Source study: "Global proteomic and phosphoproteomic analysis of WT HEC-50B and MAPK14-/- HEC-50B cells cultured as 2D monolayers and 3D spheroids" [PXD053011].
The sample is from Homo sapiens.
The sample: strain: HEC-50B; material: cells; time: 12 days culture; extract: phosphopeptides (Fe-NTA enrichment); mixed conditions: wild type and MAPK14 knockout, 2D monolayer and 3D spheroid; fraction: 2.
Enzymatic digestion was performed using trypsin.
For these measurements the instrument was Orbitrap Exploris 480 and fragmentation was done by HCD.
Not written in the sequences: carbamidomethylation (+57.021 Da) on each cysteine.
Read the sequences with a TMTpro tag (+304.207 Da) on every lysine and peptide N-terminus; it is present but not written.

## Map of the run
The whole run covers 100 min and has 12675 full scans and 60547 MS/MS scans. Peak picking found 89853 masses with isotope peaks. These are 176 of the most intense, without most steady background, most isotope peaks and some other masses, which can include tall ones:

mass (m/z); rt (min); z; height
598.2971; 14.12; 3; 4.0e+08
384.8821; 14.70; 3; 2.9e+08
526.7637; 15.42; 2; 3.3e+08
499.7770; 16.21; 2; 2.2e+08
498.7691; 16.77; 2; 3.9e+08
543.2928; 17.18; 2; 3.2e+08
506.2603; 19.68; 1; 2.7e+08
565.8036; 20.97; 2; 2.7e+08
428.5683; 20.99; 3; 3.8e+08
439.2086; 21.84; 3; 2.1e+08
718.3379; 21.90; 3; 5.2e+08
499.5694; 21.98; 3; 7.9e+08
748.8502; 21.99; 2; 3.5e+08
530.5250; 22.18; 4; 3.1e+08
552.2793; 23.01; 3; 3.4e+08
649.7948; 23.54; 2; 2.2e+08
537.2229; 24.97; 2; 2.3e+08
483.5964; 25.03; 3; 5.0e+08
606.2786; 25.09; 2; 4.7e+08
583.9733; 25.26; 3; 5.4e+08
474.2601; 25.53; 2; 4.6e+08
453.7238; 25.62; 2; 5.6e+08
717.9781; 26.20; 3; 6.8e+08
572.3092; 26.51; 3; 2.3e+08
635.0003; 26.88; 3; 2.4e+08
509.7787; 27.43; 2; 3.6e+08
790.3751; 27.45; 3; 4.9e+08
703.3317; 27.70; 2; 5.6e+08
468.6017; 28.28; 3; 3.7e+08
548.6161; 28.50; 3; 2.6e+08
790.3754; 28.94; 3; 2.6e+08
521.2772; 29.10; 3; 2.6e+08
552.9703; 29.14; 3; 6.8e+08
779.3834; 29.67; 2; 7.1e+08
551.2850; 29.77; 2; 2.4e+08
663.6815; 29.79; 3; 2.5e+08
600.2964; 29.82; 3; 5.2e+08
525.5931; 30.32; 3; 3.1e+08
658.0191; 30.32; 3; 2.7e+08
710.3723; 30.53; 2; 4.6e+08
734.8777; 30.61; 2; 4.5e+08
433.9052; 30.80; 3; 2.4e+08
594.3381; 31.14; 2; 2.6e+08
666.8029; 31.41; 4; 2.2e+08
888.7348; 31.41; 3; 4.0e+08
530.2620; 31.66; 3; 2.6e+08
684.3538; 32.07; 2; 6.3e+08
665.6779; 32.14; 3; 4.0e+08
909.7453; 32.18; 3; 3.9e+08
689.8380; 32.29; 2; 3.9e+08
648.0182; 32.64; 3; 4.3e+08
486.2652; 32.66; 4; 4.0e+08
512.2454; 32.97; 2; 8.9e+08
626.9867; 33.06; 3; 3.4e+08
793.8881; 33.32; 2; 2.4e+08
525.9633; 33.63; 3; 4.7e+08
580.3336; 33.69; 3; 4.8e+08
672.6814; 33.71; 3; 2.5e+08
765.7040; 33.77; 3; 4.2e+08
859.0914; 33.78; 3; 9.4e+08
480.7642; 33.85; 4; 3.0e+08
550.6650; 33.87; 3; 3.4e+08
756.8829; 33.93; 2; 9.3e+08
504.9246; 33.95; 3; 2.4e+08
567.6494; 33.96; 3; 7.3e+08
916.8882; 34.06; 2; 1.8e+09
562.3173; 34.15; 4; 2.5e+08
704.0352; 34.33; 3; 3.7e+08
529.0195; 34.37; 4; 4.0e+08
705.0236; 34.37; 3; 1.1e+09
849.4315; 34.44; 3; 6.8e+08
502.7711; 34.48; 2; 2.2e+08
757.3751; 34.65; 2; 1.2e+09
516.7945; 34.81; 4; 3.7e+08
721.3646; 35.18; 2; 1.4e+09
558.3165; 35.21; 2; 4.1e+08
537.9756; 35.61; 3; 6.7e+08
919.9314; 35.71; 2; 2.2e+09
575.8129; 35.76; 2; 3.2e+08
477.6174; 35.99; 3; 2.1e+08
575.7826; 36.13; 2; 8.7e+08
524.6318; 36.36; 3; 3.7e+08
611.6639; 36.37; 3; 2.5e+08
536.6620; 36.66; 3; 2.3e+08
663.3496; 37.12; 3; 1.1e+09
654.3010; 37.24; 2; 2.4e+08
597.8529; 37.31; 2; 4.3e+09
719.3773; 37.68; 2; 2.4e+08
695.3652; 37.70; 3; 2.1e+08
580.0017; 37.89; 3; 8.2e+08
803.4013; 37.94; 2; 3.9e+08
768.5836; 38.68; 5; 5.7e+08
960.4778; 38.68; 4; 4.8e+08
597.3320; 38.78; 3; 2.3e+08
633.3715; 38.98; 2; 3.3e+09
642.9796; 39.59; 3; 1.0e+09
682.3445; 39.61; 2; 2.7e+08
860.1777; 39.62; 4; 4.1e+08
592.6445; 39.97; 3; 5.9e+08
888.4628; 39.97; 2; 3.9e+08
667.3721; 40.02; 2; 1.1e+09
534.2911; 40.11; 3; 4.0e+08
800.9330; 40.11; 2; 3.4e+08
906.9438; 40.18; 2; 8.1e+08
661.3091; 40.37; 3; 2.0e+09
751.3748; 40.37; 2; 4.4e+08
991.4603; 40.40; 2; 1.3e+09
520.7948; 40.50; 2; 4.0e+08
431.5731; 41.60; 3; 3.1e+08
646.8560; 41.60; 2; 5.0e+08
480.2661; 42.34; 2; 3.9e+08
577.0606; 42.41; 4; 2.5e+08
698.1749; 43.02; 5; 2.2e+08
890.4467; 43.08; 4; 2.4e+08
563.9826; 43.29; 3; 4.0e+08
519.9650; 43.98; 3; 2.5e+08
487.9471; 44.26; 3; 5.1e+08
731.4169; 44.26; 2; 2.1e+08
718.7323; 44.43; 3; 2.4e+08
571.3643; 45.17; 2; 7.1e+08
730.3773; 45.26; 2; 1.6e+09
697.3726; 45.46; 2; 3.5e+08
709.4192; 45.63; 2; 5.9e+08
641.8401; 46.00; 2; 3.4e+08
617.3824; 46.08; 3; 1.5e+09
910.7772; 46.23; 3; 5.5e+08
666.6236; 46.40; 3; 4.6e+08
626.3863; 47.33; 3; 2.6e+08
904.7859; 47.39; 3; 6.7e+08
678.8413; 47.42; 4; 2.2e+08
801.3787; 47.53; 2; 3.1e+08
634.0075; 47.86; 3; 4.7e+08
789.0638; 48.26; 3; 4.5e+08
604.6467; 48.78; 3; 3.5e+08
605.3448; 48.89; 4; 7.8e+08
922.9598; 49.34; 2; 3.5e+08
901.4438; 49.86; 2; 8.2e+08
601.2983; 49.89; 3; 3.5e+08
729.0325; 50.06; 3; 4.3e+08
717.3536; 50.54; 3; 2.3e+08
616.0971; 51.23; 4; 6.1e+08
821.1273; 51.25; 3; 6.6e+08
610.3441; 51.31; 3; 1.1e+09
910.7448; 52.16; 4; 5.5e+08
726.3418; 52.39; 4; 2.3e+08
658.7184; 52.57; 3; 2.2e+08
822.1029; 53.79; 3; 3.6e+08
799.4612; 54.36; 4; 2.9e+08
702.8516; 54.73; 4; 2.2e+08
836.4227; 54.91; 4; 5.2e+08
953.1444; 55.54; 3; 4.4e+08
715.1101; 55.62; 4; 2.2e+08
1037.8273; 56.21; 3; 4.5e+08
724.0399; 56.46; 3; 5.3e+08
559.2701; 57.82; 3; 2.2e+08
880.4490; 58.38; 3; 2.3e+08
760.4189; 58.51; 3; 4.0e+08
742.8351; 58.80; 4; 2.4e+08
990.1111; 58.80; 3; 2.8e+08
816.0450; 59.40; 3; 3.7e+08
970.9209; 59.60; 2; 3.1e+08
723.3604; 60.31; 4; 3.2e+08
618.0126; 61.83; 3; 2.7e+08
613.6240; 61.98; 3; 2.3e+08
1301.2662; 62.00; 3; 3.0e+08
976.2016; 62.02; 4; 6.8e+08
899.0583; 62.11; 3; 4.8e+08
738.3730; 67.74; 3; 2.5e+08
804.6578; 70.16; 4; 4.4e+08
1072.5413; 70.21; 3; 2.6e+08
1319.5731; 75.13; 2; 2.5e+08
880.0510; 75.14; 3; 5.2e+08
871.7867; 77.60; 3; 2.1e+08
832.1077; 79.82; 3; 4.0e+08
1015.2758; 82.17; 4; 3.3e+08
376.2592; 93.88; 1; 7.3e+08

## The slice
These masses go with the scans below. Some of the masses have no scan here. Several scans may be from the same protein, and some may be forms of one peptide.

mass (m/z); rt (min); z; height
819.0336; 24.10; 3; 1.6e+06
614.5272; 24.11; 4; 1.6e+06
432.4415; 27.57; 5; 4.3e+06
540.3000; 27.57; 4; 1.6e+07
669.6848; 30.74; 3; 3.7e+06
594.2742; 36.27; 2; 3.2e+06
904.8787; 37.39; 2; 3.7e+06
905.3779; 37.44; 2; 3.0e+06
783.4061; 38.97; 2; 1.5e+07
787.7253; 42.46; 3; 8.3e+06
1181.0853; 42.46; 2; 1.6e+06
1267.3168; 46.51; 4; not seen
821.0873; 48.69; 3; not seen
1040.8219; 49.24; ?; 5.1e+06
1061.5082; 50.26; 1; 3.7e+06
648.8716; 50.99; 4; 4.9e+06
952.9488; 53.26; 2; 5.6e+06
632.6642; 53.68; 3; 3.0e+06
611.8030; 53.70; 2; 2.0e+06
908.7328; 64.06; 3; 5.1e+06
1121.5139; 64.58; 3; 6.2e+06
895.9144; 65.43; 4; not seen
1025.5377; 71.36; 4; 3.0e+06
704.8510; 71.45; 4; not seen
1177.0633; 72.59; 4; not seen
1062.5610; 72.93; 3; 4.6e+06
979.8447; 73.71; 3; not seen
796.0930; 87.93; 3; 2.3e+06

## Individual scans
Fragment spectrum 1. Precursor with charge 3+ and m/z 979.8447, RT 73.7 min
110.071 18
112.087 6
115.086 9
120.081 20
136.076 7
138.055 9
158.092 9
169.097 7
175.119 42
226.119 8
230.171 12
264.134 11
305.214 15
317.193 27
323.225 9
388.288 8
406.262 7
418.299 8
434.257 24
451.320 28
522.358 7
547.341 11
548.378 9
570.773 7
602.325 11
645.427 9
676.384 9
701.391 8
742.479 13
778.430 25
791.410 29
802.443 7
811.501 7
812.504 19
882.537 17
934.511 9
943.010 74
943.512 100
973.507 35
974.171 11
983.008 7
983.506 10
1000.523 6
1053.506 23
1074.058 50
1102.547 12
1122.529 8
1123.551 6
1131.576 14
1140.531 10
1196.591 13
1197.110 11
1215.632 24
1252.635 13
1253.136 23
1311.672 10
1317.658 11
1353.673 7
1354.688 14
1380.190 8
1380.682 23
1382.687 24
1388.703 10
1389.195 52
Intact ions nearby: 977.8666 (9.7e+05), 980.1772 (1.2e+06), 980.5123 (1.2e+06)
Fragment assignments: y(18)²⁺ M+1 (943.512); y(18)²⁺ (943.010); y(20)²⁺ (1074.058); y(1) (175.119); y(10) (973.507); b(4) (791.410); y(3) (317.193); y(15)²⁺ (778.430); b(1) (434.257); y(12) (1215.632); y(23)²⁺ M+1 (1253.136); b(6) (1053.506); imm. F (120.081); whole tag (305.214); y(21)²⁺ (1131.576); y(23)²⁺ (1252.635); y(11) (1102.547); y(6) (602.325); p-NH3³⁺ (974.171); b(19)²⁺ (1197.110); b(2) (547.341); b(7) (1140.531); b(14)²⁺ M+1 (983.506); b(3) (676.384); y(1)-NH3 (158.092); b(7)-H2O (1122.529); y(7) (701.391); b(14)²⁺ (983.008); a(1) (406.262); y(8) (802.443); y(19)²⁺ (1000.523); imm. R-NH3 (112.087)
Matches: {"EIEDFDSLEALRLEGNTVGVEAAR": 0.99}

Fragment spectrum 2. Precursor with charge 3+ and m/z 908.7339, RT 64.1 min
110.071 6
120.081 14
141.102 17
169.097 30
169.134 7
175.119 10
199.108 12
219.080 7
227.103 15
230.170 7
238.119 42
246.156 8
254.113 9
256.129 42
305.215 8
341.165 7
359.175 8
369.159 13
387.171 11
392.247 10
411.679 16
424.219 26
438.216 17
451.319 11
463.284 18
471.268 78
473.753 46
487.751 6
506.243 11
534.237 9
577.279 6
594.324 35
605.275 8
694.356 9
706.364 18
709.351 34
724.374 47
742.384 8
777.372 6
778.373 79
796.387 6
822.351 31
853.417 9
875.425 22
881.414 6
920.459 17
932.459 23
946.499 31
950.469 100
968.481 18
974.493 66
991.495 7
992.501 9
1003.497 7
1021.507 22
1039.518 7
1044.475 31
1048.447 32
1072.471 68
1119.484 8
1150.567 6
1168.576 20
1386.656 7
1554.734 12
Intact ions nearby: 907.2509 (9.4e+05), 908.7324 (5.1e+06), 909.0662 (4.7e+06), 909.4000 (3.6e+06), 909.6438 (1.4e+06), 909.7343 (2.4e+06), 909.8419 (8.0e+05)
Fragment assignments: y(10)-H3PO4 (950.469); b(5)-H3PO4 (778.373); y(5) (471.268); b(7) (1072.471); b(7)-H3PO4 (974.493); y(8)-H3PO4 (724.374); int PAS-H2O (238.119); int PAS (256.129); b(3) (594.324); b(4) (709.351); y(10) (1048.447); y(8) (822.351); a(7) (1044.475); int PA (169.097); b(6)-H3PO4 (875.425); y(11)-H3PO4 (1021.507); y(12)-H3PO4 (1168.576); b(2) (463.284); int PA-CO (141.102); y(8)²⁺ (411.679); int PE (227.103); imm. F (120.081); int PE-CO (199.108); y(16)-H3PO4 (1554.734); int PASM (387.171); y(1) (175.119); b(1) (392.247); int PASMF (534.237); y(9)-H3PO4 (853.417); whole tag (305.215); y(2) (246.156); y(11) (1119.484); int PASMFA (605.275); int SM (219.080); y(14)-H3PO4 (1386.656)
Matches: {"SAMDS(+79.97)PVPASMFAPEPSS(+79.97)PGAAR": 0.85, "SAMDS(+79.97)PVPASMFAPEPS(+79.97)SPGAAR": 0.15}
The site of the modification is ambiguous.

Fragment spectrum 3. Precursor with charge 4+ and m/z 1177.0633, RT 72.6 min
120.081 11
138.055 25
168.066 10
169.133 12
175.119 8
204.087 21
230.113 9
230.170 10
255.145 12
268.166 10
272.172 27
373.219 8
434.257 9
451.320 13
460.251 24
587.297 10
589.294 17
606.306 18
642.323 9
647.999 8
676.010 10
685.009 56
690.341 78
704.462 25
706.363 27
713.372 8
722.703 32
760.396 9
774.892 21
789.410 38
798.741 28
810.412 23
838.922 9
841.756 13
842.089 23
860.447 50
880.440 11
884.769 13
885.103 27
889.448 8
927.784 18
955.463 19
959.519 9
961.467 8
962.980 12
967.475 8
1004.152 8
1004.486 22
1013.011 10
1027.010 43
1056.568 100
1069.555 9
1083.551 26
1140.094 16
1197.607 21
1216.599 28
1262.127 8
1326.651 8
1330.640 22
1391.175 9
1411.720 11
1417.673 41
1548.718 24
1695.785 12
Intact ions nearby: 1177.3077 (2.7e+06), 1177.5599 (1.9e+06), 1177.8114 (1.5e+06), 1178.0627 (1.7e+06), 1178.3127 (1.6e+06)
Fragment assignments: y(10) (1056.568); y(6) (690.341); b(13)³⁺ (685.009); y(8) (860.447); b(13)²⁺ (1027.010); y(13) (1417.673); y(7) (789.410); b(14)³⁺ (722.703); y(11) (1216.599); b(16)³⁺ (798.741); b(18)³⁺ M+1 (885.103); b(7)²⁺ (706.363); y(2) (272.172); b(14)²⁺ (1083.551); y(14) (1548.718); y(4) (460.251); b(9)²⁺ (810.412); b(17)³⁺ M+1 (842.089); y(12) (1330.640); b(21)³⁺ M+1 (1004.486); b(8)²⁺ (774.892); b(16)²⁺ (1197.607); b(3) (606.306); b(19)³⁺ (927.784); y(5) (589.294); b(15)²⁺ (1140.094); b(17)³⁺ (841.756); b(18)³⁺ (884.769); b(12)²⁺ (962.980); y(2)-NH3 (255.145); y(15) (1695.785); imm. F (120.081); b(11)-H2O²⁺ (880.440); b(7) (1411.720); int PVA (268.166); b(1) (434.257); b(15)³⁺ (760.396); int TQ (230.113); b(12)³⁺ (642.323); b(10)²⁺ (838.922); y(9) (959.519); b(19)²⁺ (1391.175); b(11)²⁺ (889.448); b(18)²⁺ (1326.651); y(1) (175.119); b(20)³⁺ (961.467); y(3) (373.219); b(21)³⁺ (1004.152); b(17)²⁺ (1262.127)
Matches: {"EGDKEEDHAGTFQIIDEEETQFMSNCPVAVTESTPR": 0.99}

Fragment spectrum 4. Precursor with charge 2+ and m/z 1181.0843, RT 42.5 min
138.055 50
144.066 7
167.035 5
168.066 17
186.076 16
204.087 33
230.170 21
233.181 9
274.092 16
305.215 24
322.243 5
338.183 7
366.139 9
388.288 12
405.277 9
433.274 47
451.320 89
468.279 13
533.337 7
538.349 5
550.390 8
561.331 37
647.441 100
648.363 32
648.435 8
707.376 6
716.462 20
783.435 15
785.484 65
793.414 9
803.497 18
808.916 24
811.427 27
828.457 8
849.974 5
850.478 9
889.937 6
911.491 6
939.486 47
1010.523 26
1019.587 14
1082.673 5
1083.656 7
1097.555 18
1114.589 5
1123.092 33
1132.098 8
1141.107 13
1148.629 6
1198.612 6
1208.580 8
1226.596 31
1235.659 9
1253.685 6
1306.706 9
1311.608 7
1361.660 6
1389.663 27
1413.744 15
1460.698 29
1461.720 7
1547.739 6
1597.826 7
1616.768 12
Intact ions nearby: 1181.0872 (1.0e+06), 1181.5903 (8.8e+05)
Fragment assignments: y(3) (647.441); y(1) (451.320); b(5) (939.486); b(1) (433.274); b(2) (561.331); b(3) (648.363); b(8) (1226.596); b(10) (1460.698); b(4) (811.427); b(9) (1389.663); b(6) (1010.523); whole tag (305.215); y(4)-H3PO4 (716.462); y(5)-H3PO4 (803.497); b(7) (1097.555); a(4) (783.435); a(1) (405.277); b(4)-H2O (793.414); b(8)-H2O (1208.580); y(2) (550.390); p-H3PO4²⁺ (1132.098); a(2) (533.337); a(9) (1361.660); a(5) (911.491); b(11) (1547.739)
Matches: {"QQSYQASEYASS(+79.97)PVK": 0.99}

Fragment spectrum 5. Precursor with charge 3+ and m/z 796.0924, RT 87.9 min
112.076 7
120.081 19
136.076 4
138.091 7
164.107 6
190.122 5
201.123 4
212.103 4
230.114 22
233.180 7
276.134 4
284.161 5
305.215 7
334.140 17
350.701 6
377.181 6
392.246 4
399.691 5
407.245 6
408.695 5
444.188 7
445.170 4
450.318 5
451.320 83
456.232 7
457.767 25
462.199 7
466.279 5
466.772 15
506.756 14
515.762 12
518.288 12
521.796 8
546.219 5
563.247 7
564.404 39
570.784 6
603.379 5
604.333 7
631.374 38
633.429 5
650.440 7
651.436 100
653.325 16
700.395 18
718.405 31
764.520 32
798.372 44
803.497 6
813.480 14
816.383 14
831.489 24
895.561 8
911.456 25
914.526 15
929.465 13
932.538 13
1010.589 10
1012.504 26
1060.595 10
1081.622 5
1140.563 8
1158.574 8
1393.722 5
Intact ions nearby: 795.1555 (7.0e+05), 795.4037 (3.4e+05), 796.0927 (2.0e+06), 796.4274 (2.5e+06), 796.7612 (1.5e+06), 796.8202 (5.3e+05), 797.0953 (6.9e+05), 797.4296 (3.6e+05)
Fragment assignments: y(3) (651.436); y(1) (451.320); b(5)-H2O (798.372); y(2) (564.404); b(4)-H3PO4 (631.374); y(4) (764.520); b(5)-H3PO4 (718.405); b(7)-H2O (1012.504); b(6)-H2O (911.456); b(6)-H3PO4 (831.489); int TQ (230.114); imm. F (120.081); int FAD (334.140); b(5) (816.383); b(6) (929.465); b(7)-H3PO4 (932.538); b(3)-H3PO4 (518.288); y(6) (1010.589); b(8)-H3PO4 (1060.595); b(8)-H2O (1140.563); y(5) (895.561); b(8) (1158.574); int QFAD (462.199); whole tag (305.215); int TQF (377.181); y(7) (1081.622); y(3)-H2O (633.429); b(11)-H3PO4 (1393.722); int LS (201.123); int TQ-H2O (212.103); int QF (276.134); b(1) (392.246)
Matches: {"SGS(+79.97)LSLTQFADMISLK": 0.95}

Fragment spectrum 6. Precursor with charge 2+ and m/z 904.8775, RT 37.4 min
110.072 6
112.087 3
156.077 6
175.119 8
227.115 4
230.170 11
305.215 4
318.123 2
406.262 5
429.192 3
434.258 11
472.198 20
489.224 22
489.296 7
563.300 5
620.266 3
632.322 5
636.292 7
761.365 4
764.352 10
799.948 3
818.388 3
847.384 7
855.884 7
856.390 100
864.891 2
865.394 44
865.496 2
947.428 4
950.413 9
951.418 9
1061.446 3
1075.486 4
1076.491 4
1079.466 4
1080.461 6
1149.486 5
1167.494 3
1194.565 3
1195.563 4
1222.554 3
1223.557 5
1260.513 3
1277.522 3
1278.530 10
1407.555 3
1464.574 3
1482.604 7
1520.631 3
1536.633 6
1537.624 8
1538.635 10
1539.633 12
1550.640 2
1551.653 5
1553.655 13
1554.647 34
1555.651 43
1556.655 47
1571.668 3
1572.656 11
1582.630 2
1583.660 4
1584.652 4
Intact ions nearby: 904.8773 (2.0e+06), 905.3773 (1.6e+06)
Fragment assignments: y(4) (489.224); y(4)-NH3 (472.198); b(1) (434.258); y(6) (764.352); y(8) M+1 (951.418); y(8) (950.413); y(1) (175.119); y(5) (636.292); p-H3PO4²⁺ (855.884); b(3)-H3PO4 (632.322); b(2) (563.300); a(1) (406.262); b(6)-H3PO4 (947.428); b(4)-H3PO4 (761.365); b(7)-H3PO4 M+1 (1076.491); whole tag (305.215); y(9) (1079.466); b(7)-H3PO4 (1075.486); y(11)-H3PO4 (1277.522); imm. R-NH3 (112.087); b(5)-H3PO4 (818.388); b(8)-H3PO4 (1222.554); y(9)-H2O (1061.446); y(2)-NH3 (318.123)
Matches: {"EES(+79.97)EGEQFPGCR": 0.99}

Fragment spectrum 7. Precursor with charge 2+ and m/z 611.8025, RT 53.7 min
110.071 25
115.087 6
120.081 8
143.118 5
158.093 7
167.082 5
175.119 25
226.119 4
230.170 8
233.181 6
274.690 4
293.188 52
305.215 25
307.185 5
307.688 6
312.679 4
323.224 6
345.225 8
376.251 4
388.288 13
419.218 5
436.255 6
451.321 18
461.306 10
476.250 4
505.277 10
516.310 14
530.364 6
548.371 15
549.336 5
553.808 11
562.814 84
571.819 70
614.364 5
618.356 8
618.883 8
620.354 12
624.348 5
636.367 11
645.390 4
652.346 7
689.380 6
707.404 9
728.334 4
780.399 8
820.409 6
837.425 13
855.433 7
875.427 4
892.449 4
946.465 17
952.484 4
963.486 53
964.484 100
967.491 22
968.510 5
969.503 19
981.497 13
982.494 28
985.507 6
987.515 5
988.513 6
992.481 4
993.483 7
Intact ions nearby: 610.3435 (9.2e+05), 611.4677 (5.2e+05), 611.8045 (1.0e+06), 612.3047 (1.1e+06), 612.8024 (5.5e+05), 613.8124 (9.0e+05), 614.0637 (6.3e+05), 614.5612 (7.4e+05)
Fragment assignments: p-H3PO4²⁺ (562.814); y(1) (175.119); whole tag (305.215); b(5)-H3PO4 (837.425); y(5) (620.354); b(2)-H3PO4 (505.277); y(3) (345.225); b(4)-H3PO4 (780.399); imm. F (120.081); y(1)-NH3 (158.093); b(3)-H3PO4 (652.346); y(6)-H3PO4 (689.380); b(1) (436.255)
Matches: {"MS(+79.97)FQGIR": 0.90}

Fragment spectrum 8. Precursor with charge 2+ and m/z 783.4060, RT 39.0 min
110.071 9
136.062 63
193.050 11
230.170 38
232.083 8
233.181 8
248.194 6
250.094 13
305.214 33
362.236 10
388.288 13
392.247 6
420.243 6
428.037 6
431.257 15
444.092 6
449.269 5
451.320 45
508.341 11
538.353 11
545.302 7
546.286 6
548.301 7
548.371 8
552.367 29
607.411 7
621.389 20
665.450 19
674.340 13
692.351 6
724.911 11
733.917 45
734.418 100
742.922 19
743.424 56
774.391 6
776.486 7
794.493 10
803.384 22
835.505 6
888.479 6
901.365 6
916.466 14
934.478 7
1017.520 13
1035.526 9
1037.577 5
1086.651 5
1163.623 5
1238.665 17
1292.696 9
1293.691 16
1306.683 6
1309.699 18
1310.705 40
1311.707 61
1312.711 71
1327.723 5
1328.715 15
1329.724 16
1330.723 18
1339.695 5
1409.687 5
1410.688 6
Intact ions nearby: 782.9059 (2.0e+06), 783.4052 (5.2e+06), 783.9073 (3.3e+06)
Fragment assignments: p-H3PO4²⁺ (734.418); y(1) (451.320); whole tag (305.214); y(2) (552.367); b(5)-H3PO4 (803.384); y(3) (665.450); b(6)-H3PO4 (916.466); b(7)-H3PO4 (1017.520); b(2) (548.301); b(5) (901.365)
Matches: {"QDEGS(+79.97)LTK": 0.98}

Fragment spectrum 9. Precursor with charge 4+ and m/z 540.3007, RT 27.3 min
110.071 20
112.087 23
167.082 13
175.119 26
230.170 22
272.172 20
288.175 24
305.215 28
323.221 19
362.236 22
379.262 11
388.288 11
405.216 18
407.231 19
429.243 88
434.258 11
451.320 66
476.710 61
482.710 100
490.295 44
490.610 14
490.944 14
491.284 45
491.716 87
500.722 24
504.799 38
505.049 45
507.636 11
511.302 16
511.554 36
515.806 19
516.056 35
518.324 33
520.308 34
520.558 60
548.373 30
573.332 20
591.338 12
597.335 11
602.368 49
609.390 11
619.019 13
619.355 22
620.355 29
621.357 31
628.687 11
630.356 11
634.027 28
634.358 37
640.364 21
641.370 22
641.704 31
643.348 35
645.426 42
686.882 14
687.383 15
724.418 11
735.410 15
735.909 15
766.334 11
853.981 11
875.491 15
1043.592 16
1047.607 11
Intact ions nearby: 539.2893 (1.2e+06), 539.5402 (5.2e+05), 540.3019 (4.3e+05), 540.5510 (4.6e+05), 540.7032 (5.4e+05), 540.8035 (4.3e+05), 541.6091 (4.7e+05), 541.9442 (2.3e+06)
Fragment assignments: b(5)-H3PO4²⁺ (429.243); y(1) (451.320); y(8)²⁺ (602.368); y(3) (645.426); p-H3PO4⁴⁺ M+1 (516.056); y(6)²⁺ (518.324); y(2) (548.373); whole tag (305.215); imm. R-NH3 (112.087); b(2)-NH3 (573.332); imm. H (110.071); p-H3PO4⁴⁺ (515.806); b(1) (434.258)
Matches: {"ERPTS(+79.97)PAPHRPPK": 0.95}

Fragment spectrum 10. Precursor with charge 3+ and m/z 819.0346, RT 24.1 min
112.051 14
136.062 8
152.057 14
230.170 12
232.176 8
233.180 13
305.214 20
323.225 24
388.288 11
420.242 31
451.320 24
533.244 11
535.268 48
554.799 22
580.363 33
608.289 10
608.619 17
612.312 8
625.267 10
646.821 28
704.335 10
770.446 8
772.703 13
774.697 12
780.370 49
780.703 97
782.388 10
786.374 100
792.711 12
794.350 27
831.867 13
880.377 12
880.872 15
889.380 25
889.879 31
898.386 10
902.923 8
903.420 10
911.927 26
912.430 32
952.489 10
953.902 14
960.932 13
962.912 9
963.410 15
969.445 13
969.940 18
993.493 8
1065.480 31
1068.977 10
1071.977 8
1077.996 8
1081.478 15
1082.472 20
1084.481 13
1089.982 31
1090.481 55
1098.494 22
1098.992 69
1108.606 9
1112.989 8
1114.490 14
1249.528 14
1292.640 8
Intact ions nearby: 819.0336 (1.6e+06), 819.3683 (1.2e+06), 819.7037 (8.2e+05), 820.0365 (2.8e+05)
Fragment assignments: p-H3PO4³⁺ (786.374); b(2) (535.268); y(2) (580.363); y(13)-H3PO4²⁺ M+1 (912.430); b(1) (420.242); b(7) (1065.480); b(13)-H3PO4²⁺ M+1 (889.879); y(8)-H3PO4²⁺ (646.821); b(5) (794.350); y(13)-H3PO4²⁺ (911.927); b(13)-H3PO4²⁺ (889.380); y(1) (451.320); y(6)²⁺ (554.799); whole tag (305.214); y(14)-H3PO4²⁺ M+1 (969.940); y(11)-NH3²⁺ M+1 (880.872); b(14)-H3PO4²⁺ (953.902); b(9)-H3PO4 (1249.528); b(12)-H3PO4²⁺ (831.867); y(14)-H3PO4²⁺ (969.445); y(11)-NH3²⁺ (880.377); b(7)²⁺ (533.244); y(10)-H3PO4²⁺ (782.388); b(9)-H3PO4²⁺ (625.267); y(9)-H3PO4²⁺ (704.335); y(5) (952.489); y(6) (1108.606); y(8)-H3PO4 (1292.640); y(7)²⁺ (612.312)
Matches: {"DDGSDRDS(+79.97)DREQDEK": 0.99}

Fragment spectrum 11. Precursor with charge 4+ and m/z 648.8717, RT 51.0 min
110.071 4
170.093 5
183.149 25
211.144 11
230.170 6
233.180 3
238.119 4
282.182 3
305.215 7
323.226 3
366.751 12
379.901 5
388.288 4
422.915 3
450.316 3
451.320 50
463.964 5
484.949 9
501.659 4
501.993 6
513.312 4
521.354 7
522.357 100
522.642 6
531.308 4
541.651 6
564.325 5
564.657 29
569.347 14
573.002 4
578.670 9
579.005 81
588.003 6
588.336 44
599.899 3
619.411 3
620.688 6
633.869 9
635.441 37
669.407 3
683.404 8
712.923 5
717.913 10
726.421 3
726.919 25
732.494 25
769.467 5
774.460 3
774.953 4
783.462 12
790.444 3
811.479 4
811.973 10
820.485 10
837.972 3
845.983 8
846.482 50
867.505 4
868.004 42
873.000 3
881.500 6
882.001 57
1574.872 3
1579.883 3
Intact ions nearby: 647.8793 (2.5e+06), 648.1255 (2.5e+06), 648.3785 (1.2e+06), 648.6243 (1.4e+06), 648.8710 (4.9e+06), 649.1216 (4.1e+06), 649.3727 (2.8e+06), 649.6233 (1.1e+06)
Fragment assignments: y(2) (522.357); b(11)-H3PO4²⁺ (882.001); y(1) (451.320); b(10)-H3PO4²⁺ (846.482); y(3) (635.441); int PL-CO (183.149); b(7)²⁺ (726.919); y(4) (732.494); b(4)²⁺ (569.347); y(4)²⁺ (366.751); b(8)²⁺ (783.462); int PL (211.144); b(9)²⁺ (811.973); b(7)-H2O²⁺ (717.913); b(5)²⁺ (633.869); b(7)³⁺ (484.949); b(6)²⁺ (683.404); whole tag (305.215); b(8)³⁺ (522.642); b(9)³⁺ (541.651); b(4)³⁺ (379.901); b(8)-NH3²⁺ (774.953); b(8)-H2O²⁺ (774.460); b(5)³⁺ (422.915); int APL (282.182)
Matches: {"RKEDEVSIGS(+79.97)APLAK": 0.98}

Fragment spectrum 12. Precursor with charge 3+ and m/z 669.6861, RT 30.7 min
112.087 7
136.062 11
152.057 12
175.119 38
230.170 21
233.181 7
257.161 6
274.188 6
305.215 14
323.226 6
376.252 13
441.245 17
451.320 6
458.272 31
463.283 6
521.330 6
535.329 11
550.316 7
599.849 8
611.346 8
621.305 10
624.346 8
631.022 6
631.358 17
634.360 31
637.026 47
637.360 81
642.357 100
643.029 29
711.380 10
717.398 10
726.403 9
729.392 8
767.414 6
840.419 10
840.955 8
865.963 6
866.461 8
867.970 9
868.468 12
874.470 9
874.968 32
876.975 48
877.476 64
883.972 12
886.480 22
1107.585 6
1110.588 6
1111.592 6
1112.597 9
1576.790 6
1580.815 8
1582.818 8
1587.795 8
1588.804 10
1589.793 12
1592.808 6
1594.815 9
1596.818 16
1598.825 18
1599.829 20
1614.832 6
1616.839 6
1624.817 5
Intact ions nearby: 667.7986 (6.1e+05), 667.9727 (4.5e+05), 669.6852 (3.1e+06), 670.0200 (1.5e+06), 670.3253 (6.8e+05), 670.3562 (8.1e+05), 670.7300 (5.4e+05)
Fragment assignments: y(6) (642.357); p-H3PO4³⁺ M+1 (637.360); p-H3PO4³⁺ (637.026); y(1) (175.119); y(4) (458.272); b(7)-H3PO4²⁺ (634.360); y(4)-NH3 (441.245); whole tag (305.215); b(1) (376.252); b(5)²⁺ (535.329); y(8)-H3PO4 (840.419); y(7)-H3PO4 (711.380); b(9)-H3PO4²⁺ (726.403); b(6)²⁺ (599.849); y(6)-H2O (624.346); imm. R-NH3 (112.087); b(3) (550.316); y(12)-H3PO4²⁺ (767.414); y(2) (274.188); y(2)-NH3 (257.161); b(2) (463.283)
Matches: {"ASSSKES(+79.97)PSPSVR": 0.99}

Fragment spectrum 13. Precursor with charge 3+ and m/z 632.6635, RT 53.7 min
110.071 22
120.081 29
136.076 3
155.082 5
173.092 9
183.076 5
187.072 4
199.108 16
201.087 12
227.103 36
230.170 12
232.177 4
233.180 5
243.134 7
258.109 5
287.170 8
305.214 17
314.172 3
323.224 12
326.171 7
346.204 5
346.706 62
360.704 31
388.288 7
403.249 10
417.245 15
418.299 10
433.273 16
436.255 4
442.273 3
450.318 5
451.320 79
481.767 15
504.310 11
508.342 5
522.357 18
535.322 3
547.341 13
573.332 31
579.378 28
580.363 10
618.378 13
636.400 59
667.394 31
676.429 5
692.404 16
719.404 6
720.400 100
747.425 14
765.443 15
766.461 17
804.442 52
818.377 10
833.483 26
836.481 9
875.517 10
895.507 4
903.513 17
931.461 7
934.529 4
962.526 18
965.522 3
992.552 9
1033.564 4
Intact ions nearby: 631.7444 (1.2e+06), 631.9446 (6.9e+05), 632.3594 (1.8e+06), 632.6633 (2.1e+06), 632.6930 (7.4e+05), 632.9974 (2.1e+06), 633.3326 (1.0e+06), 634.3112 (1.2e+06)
Fragment assignments: b(4)-H3PO4 (720.400); y(1) (451.320); y(4) (636.400); b(3)-H3PO4 (573.332); imm. F (120.081); y(3) (579.378); b(5)-H3PO4 (833.483); y(2) (522.357); b(6)-H3PO4 (962.526); whole tag (305.214); b(1) (433.273); y(5) (765.443); int EA (201.087); b(2) (504.310); b(4) (818.377); int EA-CO (173.092); y(6) (836.481); int LE (243.134); b(5) (931.461); int EA-H2O (183.076); int AEG (258.109); b(7)-H3PO4 (1033.564); int EG (187.072); y(7) (965.522); int LEA (314.172)
Matches: {"QAS(+79.97)FLEAEGGAK": 0.99}

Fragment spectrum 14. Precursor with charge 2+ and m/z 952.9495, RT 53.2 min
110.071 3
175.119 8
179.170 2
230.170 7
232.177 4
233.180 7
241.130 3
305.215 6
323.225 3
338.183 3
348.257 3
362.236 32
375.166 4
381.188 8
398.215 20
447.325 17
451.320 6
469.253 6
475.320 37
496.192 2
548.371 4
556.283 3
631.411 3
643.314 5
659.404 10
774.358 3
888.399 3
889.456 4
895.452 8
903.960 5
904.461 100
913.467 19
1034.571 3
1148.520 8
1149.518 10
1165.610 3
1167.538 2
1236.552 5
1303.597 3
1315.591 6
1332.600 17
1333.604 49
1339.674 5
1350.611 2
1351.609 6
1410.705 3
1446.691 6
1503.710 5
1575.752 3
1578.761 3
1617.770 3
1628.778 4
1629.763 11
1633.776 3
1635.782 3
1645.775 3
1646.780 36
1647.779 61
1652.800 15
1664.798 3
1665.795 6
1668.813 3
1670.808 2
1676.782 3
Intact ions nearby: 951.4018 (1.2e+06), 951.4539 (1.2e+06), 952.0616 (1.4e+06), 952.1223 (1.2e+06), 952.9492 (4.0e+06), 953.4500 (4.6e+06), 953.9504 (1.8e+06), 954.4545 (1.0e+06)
Fragment assignments: b(2) (475.320); b(1) (362.236); y(4)-H3PO4 (398.215); a(2) (447.325); y(13)-H3PO4 (1332.600); b(4) (659.404); y(11)-H3PO4 M+1 (1149.518); y(11)-H3PO4 (1148.520); y(1) (175.119); whole tag (305.215); y(5)-H3PO4 (469.253); y(7)-H3PO4 (643.314); p-H3PO4²⁺ (903.960); int PYN (375.166); y(6)-H3PO4 (556.283); a(4) (631.411); y(8)-H3PO4 (774.358); y(9)-H3PO4 (888.399); y(4) (496.192)
Matches: {"GLPSPYNMSSAPGS(+79.97)R": 0.99}

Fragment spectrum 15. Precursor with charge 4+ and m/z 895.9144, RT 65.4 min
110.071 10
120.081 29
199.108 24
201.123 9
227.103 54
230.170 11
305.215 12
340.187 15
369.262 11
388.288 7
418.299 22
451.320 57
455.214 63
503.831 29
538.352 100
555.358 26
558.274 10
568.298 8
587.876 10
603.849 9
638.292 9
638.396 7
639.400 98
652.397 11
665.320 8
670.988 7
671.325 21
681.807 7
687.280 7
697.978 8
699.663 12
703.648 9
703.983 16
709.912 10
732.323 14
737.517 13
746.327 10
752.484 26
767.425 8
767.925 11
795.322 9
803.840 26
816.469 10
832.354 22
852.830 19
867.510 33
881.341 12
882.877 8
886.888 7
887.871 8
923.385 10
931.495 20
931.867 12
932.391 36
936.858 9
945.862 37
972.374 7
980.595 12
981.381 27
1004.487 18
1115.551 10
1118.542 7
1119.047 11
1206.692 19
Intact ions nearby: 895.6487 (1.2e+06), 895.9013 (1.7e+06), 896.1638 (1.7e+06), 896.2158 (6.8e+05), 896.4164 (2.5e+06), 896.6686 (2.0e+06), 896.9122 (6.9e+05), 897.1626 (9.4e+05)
Fragment assignments: y(2) (538.352); y(3) (639.400); int PELD (455.214); y(1) (451.320); int EP (227.103); b(14)²⁺ (945.862); b(15)-H3PO4²⁺ (932.391); y(5) (867.510); imm. F (120.081); b(15)²⁺ (981.381); y(4) (752.484); b(2) (555.358); b(12)-H3PO4²⁺ (803.840); int EP-CO (199.108); b(1) (418.299); b(13)-H3PO4²⁺ (832.354); b(6) (931.495); y(8) (1206.692); b(12)²⁺ (852.830); int PEL (340.187); whole tag (305.215); y(6) (980.595); b(13)²⁺ (881.341); b(5) (816.469); b(8)-H3PO4²⁺ (558.274); b(11)-H3PO4²⁺ (746.327); imm. H (110.071); b(8)-H3PO4 (1115.551); y(8)²⁺ (603.849); b(14)-H2O²⁺ (936.858); b(9)-H3PO4²⁺ (638.292); b(11)²⁺ (795.322); int PELDL (568.298); b(10)-H3PO4²⁺ (681.807); b(15)-H2O²⁺ (972.374); b(9)²⁺ (687.280)
Matches: {"LHGGFDS(+79.97)DCSEDGEALNGEPELDLTSK": 0.99}

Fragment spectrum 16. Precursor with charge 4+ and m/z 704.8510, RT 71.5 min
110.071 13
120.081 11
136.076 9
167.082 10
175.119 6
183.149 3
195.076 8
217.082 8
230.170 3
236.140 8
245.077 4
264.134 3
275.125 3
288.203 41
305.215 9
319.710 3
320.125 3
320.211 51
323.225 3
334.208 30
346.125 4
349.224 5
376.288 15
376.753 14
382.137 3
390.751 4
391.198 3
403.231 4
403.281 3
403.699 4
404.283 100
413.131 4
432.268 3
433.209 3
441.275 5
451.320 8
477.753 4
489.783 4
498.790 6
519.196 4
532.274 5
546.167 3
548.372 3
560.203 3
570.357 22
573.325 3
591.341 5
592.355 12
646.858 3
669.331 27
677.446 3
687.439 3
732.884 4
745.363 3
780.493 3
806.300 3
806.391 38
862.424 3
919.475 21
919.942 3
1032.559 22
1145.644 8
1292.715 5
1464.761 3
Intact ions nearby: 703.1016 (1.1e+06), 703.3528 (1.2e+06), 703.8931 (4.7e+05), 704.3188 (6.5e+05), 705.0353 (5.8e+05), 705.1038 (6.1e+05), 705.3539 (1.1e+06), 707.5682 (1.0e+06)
Fragment assignments: b(1) (404.283); y(2) (288.203); y(6) (806.391); y(5) (669.331); b(3)-H3PO4 (570.357); y(8) (1032.559); y(7) (919.475); a(1) (376.288); imm. H (110.071); imm. F (120.081); whole tag (305.215); y(9) (1145.644); int TD (217.082); y(1) (175.119); y(4) (532.274); y(10) (1292.715); y(3) (403.231); int TDE (346.125); int HHED (519.196); int DE (245.077); y(12)²⁺ (732.884); y(6)²⁺ (403.699); b(5)-H3PO4 (780.493); y(12) (1464.761); int GDF (320.125); int HH (275.125); int HED (382.137); y(10)²⁺ (646.858); y(9)²⁺ (573.325); int GDFI (433.209)
Matches: {"VPS(+79.97)PLTDEEGDFILIHHEDLR": 0.99}

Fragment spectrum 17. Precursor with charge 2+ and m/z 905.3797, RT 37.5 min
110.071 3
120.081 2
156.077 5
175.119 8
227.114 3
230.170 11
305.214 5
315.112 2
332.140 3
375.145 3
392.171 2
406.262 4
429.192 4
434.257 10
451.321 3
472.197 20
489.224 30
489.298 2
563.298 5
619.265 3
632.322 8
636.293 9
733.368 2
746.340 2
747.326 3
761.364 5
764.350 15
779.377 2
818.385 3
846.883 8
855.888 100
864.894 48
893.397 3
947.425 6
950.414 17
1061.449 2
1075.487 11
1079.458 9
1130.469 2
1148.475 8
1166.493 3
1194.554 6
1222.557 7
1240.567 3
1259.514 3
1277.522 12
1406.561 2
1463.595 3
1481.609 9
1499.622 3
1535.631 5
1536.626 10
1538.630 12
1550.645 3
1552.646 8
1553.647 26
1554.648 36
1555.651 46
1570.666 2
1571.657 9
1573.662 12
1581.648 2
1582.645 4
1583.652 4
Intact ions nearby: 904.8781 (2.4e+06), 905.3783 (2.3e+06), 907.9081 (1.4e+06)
Fragment assignments: p-H3PO4²⁺ (855.888); y(4) (489.224); y(4)-NH3 (472.197); y(8) (950.414); y(6) (764.350); y(11)-H3PO4 (1277.522); b(7)-H3PO4 (1075.487); b(1) (434.257); y(5) (636.293); y(9) (1079.458); y(10)-H3PO4 (1148.475); y(1) (175.119); b(3)-H3PO4 (632.322); b(8)-H3PO4 (1222.557); b(6)-H3PO4 (947.425); b(4)-H3PO4 (761.364); whole tag (305.214); b(2) (563.298); a(1) (406.262); y(6)-NH3 (747.326); b(5)-H3PO4 (818.385); y(7) (893.397); y(3)-NH3 (375.145); y(5)-NH3 (619.265); int PGC (315.112); y(3) (392.171); imm. F (120.081); y(9)-H2O (1061.449)
Matches: {"EES(+79.97)EGEQFPGCR at M+1": 0.99}

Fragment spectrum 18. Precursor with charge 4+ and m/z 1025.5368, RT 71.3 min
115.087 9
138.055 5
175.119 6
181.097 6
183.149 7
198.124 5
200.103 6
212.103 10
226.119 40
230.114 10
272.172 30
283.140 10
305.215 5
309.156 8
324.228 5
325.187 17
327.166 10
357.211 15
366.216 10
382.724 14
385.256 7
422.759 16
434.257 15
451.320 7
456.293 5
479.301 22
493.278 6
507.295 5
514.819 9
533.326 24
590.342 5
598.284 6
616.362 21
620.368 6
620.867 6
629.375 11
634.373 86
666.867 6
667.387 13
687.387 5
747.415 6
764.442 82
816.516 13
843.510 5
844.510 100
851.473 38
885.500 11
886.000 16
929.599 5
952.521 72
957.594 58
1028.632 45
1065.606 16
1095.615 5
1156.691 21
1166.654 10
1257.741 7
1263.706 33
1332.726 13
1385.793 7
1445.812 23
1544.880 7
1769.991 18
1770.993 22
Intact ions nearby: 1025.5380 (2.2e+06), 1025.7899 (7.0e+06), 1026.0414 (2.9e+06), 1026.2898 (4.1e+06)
Fragment assignments: b(5) (844.510); b(3) (634.373); y(7) (764.442); y(9) (952.521); b(6) (957.594); b(7) (1028.632); int PQ (226.119); y(8) (851.473); y(12) (1263.706); y(2) (272.172); b(2) (533.326); y(14)-H3PO4 (1445.812); y(17)-H3PO4 M+1 (1770.993); b(3)-H2O (616.362); b(8) (1156.691); y(17)-H3PO4 (1769.991); int PQV (325.187); y(17)-H3PO4²⁺ M+1 (886.000); y(10) (1065.606); b(1) (434.257); y(7)²⁺ (382.724); y(6) (667.387); a(5) (816.516); y(13)-H3PO4 (1332.726); y(17)-H3PO4²⁺ (885.500); int PN (212.103); int QT (230.114); int PQT (327.166); int GPQ (283.140); y(11) (1166.654); int PPN (309.156); b(9) (1257.741); y(15)-H3PO4 (1544.880); b(10) (1385.793); y(3) (385.256); int PPNAL (493.278); int AQ (200.103); y(7)-NH3 (747.415); y(1) (175.119); y(13)-H3PO4²⁺ (666.867); whole tag (305.215); a(6) (929.599); int PIL (324.228); int PQ-CO (198.124); y(4) (456.293)
Matches: {"EVTPILAQTQSSGPQTSTTPQVLS(+79.97)PTITSPPNALPR": 0.99}

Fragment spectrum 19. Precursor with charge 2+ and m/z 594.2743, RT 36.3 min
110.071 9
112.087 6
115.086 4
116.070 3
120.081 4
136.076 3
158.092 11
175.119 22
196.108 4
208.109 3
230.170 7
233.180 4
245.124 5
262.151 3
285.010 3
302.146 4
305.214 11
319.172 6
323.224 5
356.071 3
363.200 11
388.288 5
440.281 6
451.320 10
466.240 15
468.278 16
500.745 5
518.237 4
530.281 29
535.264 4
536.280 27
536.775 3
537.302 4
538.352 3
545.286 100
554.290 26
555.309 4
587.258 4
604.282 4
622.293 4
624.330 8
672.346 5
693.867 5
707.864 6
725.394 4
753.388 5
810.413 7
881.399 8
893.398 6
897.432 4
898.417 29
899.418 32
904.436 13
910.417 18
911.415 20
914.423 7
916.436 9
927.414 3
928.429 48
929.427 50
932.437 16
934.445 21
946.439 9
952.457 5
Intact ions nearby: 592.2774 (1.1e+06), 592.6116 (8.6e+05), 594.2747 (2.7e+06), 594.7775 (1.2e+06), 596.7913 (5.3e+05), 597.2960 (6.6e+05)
Fragment assignments: p-H3PO4²⁺ (545.286); y(1) (175.119); b(1) (468.278); y(4) (466.240); whole tag (305.214); y(1)-NH3 (158.092); b(3)-H3PO4 (624.330); imm. R-NH3 (112.087); y(3) (319.172); a(1) (440.281); y(2)-NH3 (245.124); imm. F (120.081); y(3)-NH3 (302.146); y(5)-H3PO4 (535.264); y(6)-H3PO4 (622.293); b(2) (555.309); b(2)-H2O (537.302); y(2) (262.151); imm. Y (136.076)
Matches: {"YSS(+79.97)FGSR": 0.98}

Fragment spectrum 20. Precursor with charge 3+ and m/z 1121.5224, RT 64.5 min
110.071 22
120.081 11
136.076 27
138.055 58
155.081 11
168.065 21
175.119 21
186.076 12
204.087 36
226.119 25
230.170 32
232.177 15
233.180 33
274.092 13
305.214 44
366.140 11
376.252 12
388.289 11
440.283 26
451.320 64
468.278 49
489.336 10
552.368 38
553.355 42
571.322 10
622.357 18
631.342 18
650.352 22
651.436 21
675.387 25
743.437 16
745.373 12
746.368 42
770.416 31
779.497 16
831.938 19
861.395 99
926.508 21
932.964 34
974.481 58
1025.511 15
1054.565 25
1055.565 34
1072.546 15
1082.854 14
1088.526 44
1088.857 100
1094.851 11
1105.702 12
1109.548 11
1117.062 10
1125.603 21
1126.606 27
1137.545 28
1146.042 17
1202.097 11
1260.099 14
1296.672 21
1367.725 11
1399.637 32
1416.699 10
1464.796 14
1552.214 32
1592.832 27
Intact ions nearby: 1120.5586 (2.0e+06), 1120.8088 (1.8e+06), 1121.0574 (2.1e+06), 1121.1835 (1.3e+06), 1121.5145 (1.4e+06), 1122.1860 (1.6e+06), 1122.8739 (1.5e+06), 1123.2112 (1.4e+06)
Fragment assignments: p-H3PO4³⁺ M+1 (1088.857); b(4) (861.395); y(1) (451.320); b(5) (974.481); b(1) (468.278); whole tag (305.214); p-H3PO4³⁺ (1088.526); y(7)²⁺ (553.355); b(3) (746.368); y(2) (552.368); y(14)-H3PO4²⁺ (932.964); b(8) (1399.637); b(6) (1137.545); imm. Y (136.076); a(1) (440.283); y(9)²⁺ (675.387); y(3) (651.436); y(12)-H3PO4²⁺ (831.938); b(2) (631.342); y(4) (779.497); y(10) (1464.796); y(7) (1105.702); imm. F (120.081); a(6) (1109.548)
Matches: {"YYDDIYFDSDS(+79.97)EDEDRAVQVTK at M+1": 0.90, "YYDDIYFDS(+79.97)DSEDEDRAVQVTK at M+1": 0.05}
The site of the modification is ambiguous.

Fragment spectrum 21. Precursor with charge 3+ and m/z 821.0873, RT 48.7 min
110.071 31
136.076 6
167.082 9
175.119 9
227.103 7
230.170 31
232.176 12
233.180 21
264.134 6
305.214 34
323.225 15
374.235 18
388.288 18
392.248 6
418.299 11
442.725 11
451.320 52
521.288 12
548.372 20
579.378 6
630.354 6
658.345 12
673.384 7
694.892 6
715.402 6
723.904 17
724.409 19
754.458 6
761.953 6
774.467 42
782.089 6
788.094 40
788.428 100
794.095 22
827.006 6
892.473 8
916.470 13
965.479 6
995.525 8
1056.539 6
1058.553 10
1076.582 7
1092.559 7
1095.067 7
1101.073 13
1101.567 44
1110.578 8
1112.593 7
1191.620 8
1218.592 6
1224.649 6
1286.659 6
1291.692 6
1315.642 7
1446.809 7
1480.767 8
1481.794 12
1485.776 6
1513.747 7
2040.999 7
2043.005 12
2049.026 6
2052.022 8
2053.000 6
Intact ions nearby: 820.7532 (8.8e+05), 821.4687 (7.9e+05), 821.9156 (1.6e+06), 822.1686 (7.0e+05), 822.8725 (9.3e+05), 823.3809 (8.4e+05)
Fragment assignments: none
Matches: unknown

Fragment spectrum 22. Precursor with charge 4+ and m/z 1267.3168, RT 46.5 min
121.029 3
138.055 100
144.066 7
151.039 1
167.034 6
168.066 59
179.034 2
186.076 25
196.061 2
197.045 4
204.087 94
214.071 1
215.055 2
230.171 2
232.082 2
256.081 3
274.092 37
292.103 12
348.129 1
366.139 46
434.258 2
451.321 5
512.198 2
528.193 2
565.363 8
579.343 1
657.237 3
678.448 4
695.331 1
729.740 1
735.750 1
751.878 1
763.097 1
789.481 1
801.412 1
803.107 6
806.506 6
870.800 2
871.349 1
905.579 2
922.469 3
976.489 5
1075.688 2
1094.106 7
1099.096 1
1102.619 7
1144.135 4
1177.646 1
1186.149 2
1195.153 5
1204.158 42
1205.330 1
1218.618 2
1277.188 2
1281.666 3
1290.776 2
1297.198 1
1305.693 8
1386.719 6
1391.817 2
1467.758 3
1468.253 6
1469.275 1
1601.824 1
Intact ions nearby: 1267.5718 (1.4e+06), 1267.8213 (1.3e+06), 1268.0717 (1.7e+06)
Fragment assignments: HexNAc fragment (138.055); HexNAc (204.087); HexNAc-2H2O (168.066); HexHexNAc (366.139); Y1²⁺ (1204.158); NeuAc-H2O (274.092); HexNAc-H2O (186.076); NeuAc (292.103); y(2) (565.363); Y2²⁺ (1305.693); Y0²⁺ (1102.619); HexNAc fragment (144.066); y(4) (806.506); Y4²⁺ M+1 (1468.253); Y3²⁺ (1386.719); Y1³⁺ (803.107); y(1) (451.321); y(3) (678.448); b(11)-H2O (1281.666); Y4²⁺ (1467.758); HexHexNAcNeuAc (657.237); y(5) (905.579); b(1) (434.258); Y1+Fuc²⁺ (1277.188); Hex2HexNAc (528.193); y(10) (1290.776); HexHexNAcFuc (512.198); Y2³⁺ (870.800); y(7) (1075.688); y(11) (1391.817); y(4)-NH3 (789.481)
Matches: {"EAGNHTSGAGLVQINK with an N-glycan of about 2862 Da, composition not settled": 0.90}

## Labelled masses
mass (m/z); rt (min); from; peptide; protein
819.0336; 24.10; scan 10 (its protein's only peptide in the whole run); DDGSDRDS(+79.97)DREQDEK; SEC63 (rests on one peptide)
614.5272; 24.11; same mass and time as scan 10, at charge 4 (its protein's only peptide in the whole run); DDGSDRDS(+79.97)DREQDEK; SEC63 (rests on one peptide)
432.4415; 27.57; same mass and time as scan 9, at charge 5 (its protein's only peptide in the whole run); ERPTS(+79.97)PAPHRPPK; SIRT6 (rests on one peptide)
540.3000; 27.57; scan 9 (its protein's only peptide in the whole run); ERPTS(+79.97)PAPHRPPK; SIRT6 (rests on one peptide)
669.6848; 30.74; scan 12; ASSSKES(+79.97)PSPSVR; CC2D1B
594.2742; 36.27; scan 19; YSS(+79.97)FGSR; DDX3X (or a close relative)
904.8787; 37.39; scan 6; EES(+79.97)EGEQFPGCR; SPON1
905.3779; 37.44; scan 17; EES(+79.97)EGEQFPGCR at M+1; SPON1
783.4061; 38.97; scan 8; QDEGS(+79.97)LTK; SPON1
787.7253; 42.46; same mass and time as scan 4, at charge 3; QQSYQASEYASS(+79.97)PVK; VPS13B
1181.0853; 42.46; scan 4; QQSYQASEYASS(+79.97)PVK; VPS13B
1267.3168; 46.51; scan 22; EAGNHTSGAGLVQINK plus an N-glycan near 2862 Da; its composition is open; M6PR
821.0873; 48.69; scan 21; unknown; -
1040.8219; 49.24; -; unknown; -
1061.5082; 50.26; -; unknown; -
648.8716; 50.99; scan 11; RKEDEVSIGS(+79.97)APLAK; VPS13B
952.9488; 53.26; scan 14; GLPSPYNMSSAPGS(+79.97)R; DSP
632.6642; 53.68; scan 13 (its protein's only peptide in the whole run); QAS(+79.97)FLEAEGGAK; RIN2 (rests on one peptide)
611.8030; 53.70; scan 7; MS(+79.97)FQGIR; DSP
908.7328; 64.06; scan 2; SAMDS(+79.97)PVPASMFAPEPSS(+79.97)PGAAR (site uncertain); GTPBP1
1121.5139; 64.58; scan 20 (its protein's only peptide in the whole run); YYDDIYFDSDS(+79.97)EDEDRAVQVTK at M+1 (site uncertain); EAPP (rests on one peptide)
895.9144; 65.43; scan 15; LHGGFDS(+79.97)DCSEDGEALNGEPELDLTSK; GTPBP1
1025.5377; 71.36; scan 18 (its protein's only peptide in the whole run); EVTPILAQTQSSGPQTSTTPQVLS(+79.97)PTITSPPNALPR; CDC27 (rests on one peptide)
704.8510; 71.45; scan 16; VPS(+79.97)PLTDEEGDFILIHHEDLR; CC2D1B
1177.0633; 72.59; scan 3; EGDKEEDHAGTFQIIDEEETQFMSNCPVAVTESTPR; SPON1
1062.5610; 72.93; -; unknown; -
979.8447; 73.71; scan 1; EIEDFDSLEALRLEGNTVGVEAAR; RANGAP1
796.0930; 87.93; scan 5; SGS(+79.97)LSLTQFADMISLK; DSP

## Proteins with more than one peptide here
- Scans 2 and 15: 2 peptides of GTP-binding protein 1 (GTPBP1, O00178). These scans cover residues 8-30 and 38-64 of its 669 residues.
- Scans 3, 6, 8 and 17: 3 peptides of Spondin-1 (SPON1, Q9HCB6). These scans cover residues 103-138, 172-179 and 745-756 of its 807 residues.
- Scans 4 and 11: 2 peptides of Intermembrane lipid transfer protein VPS13B (VPS13B, Q7Z7G8). These scans cover residues 993-1022 of its 4022 residues.
- Scans 5, 7 and 14: 3 peptides of Desmoplakin (DSP, P15924). These scans cover residues 2208-2214, 2549-2564 and 2812-2826 of its 2871 residues.
- Scans 12 and 16: 2 peptides of Coiled-coil and C2 domain-containing protein 1B (CC2D1B, Q5T0F9). These scans cover residues 522-534 and 591-611 of its 858 residues.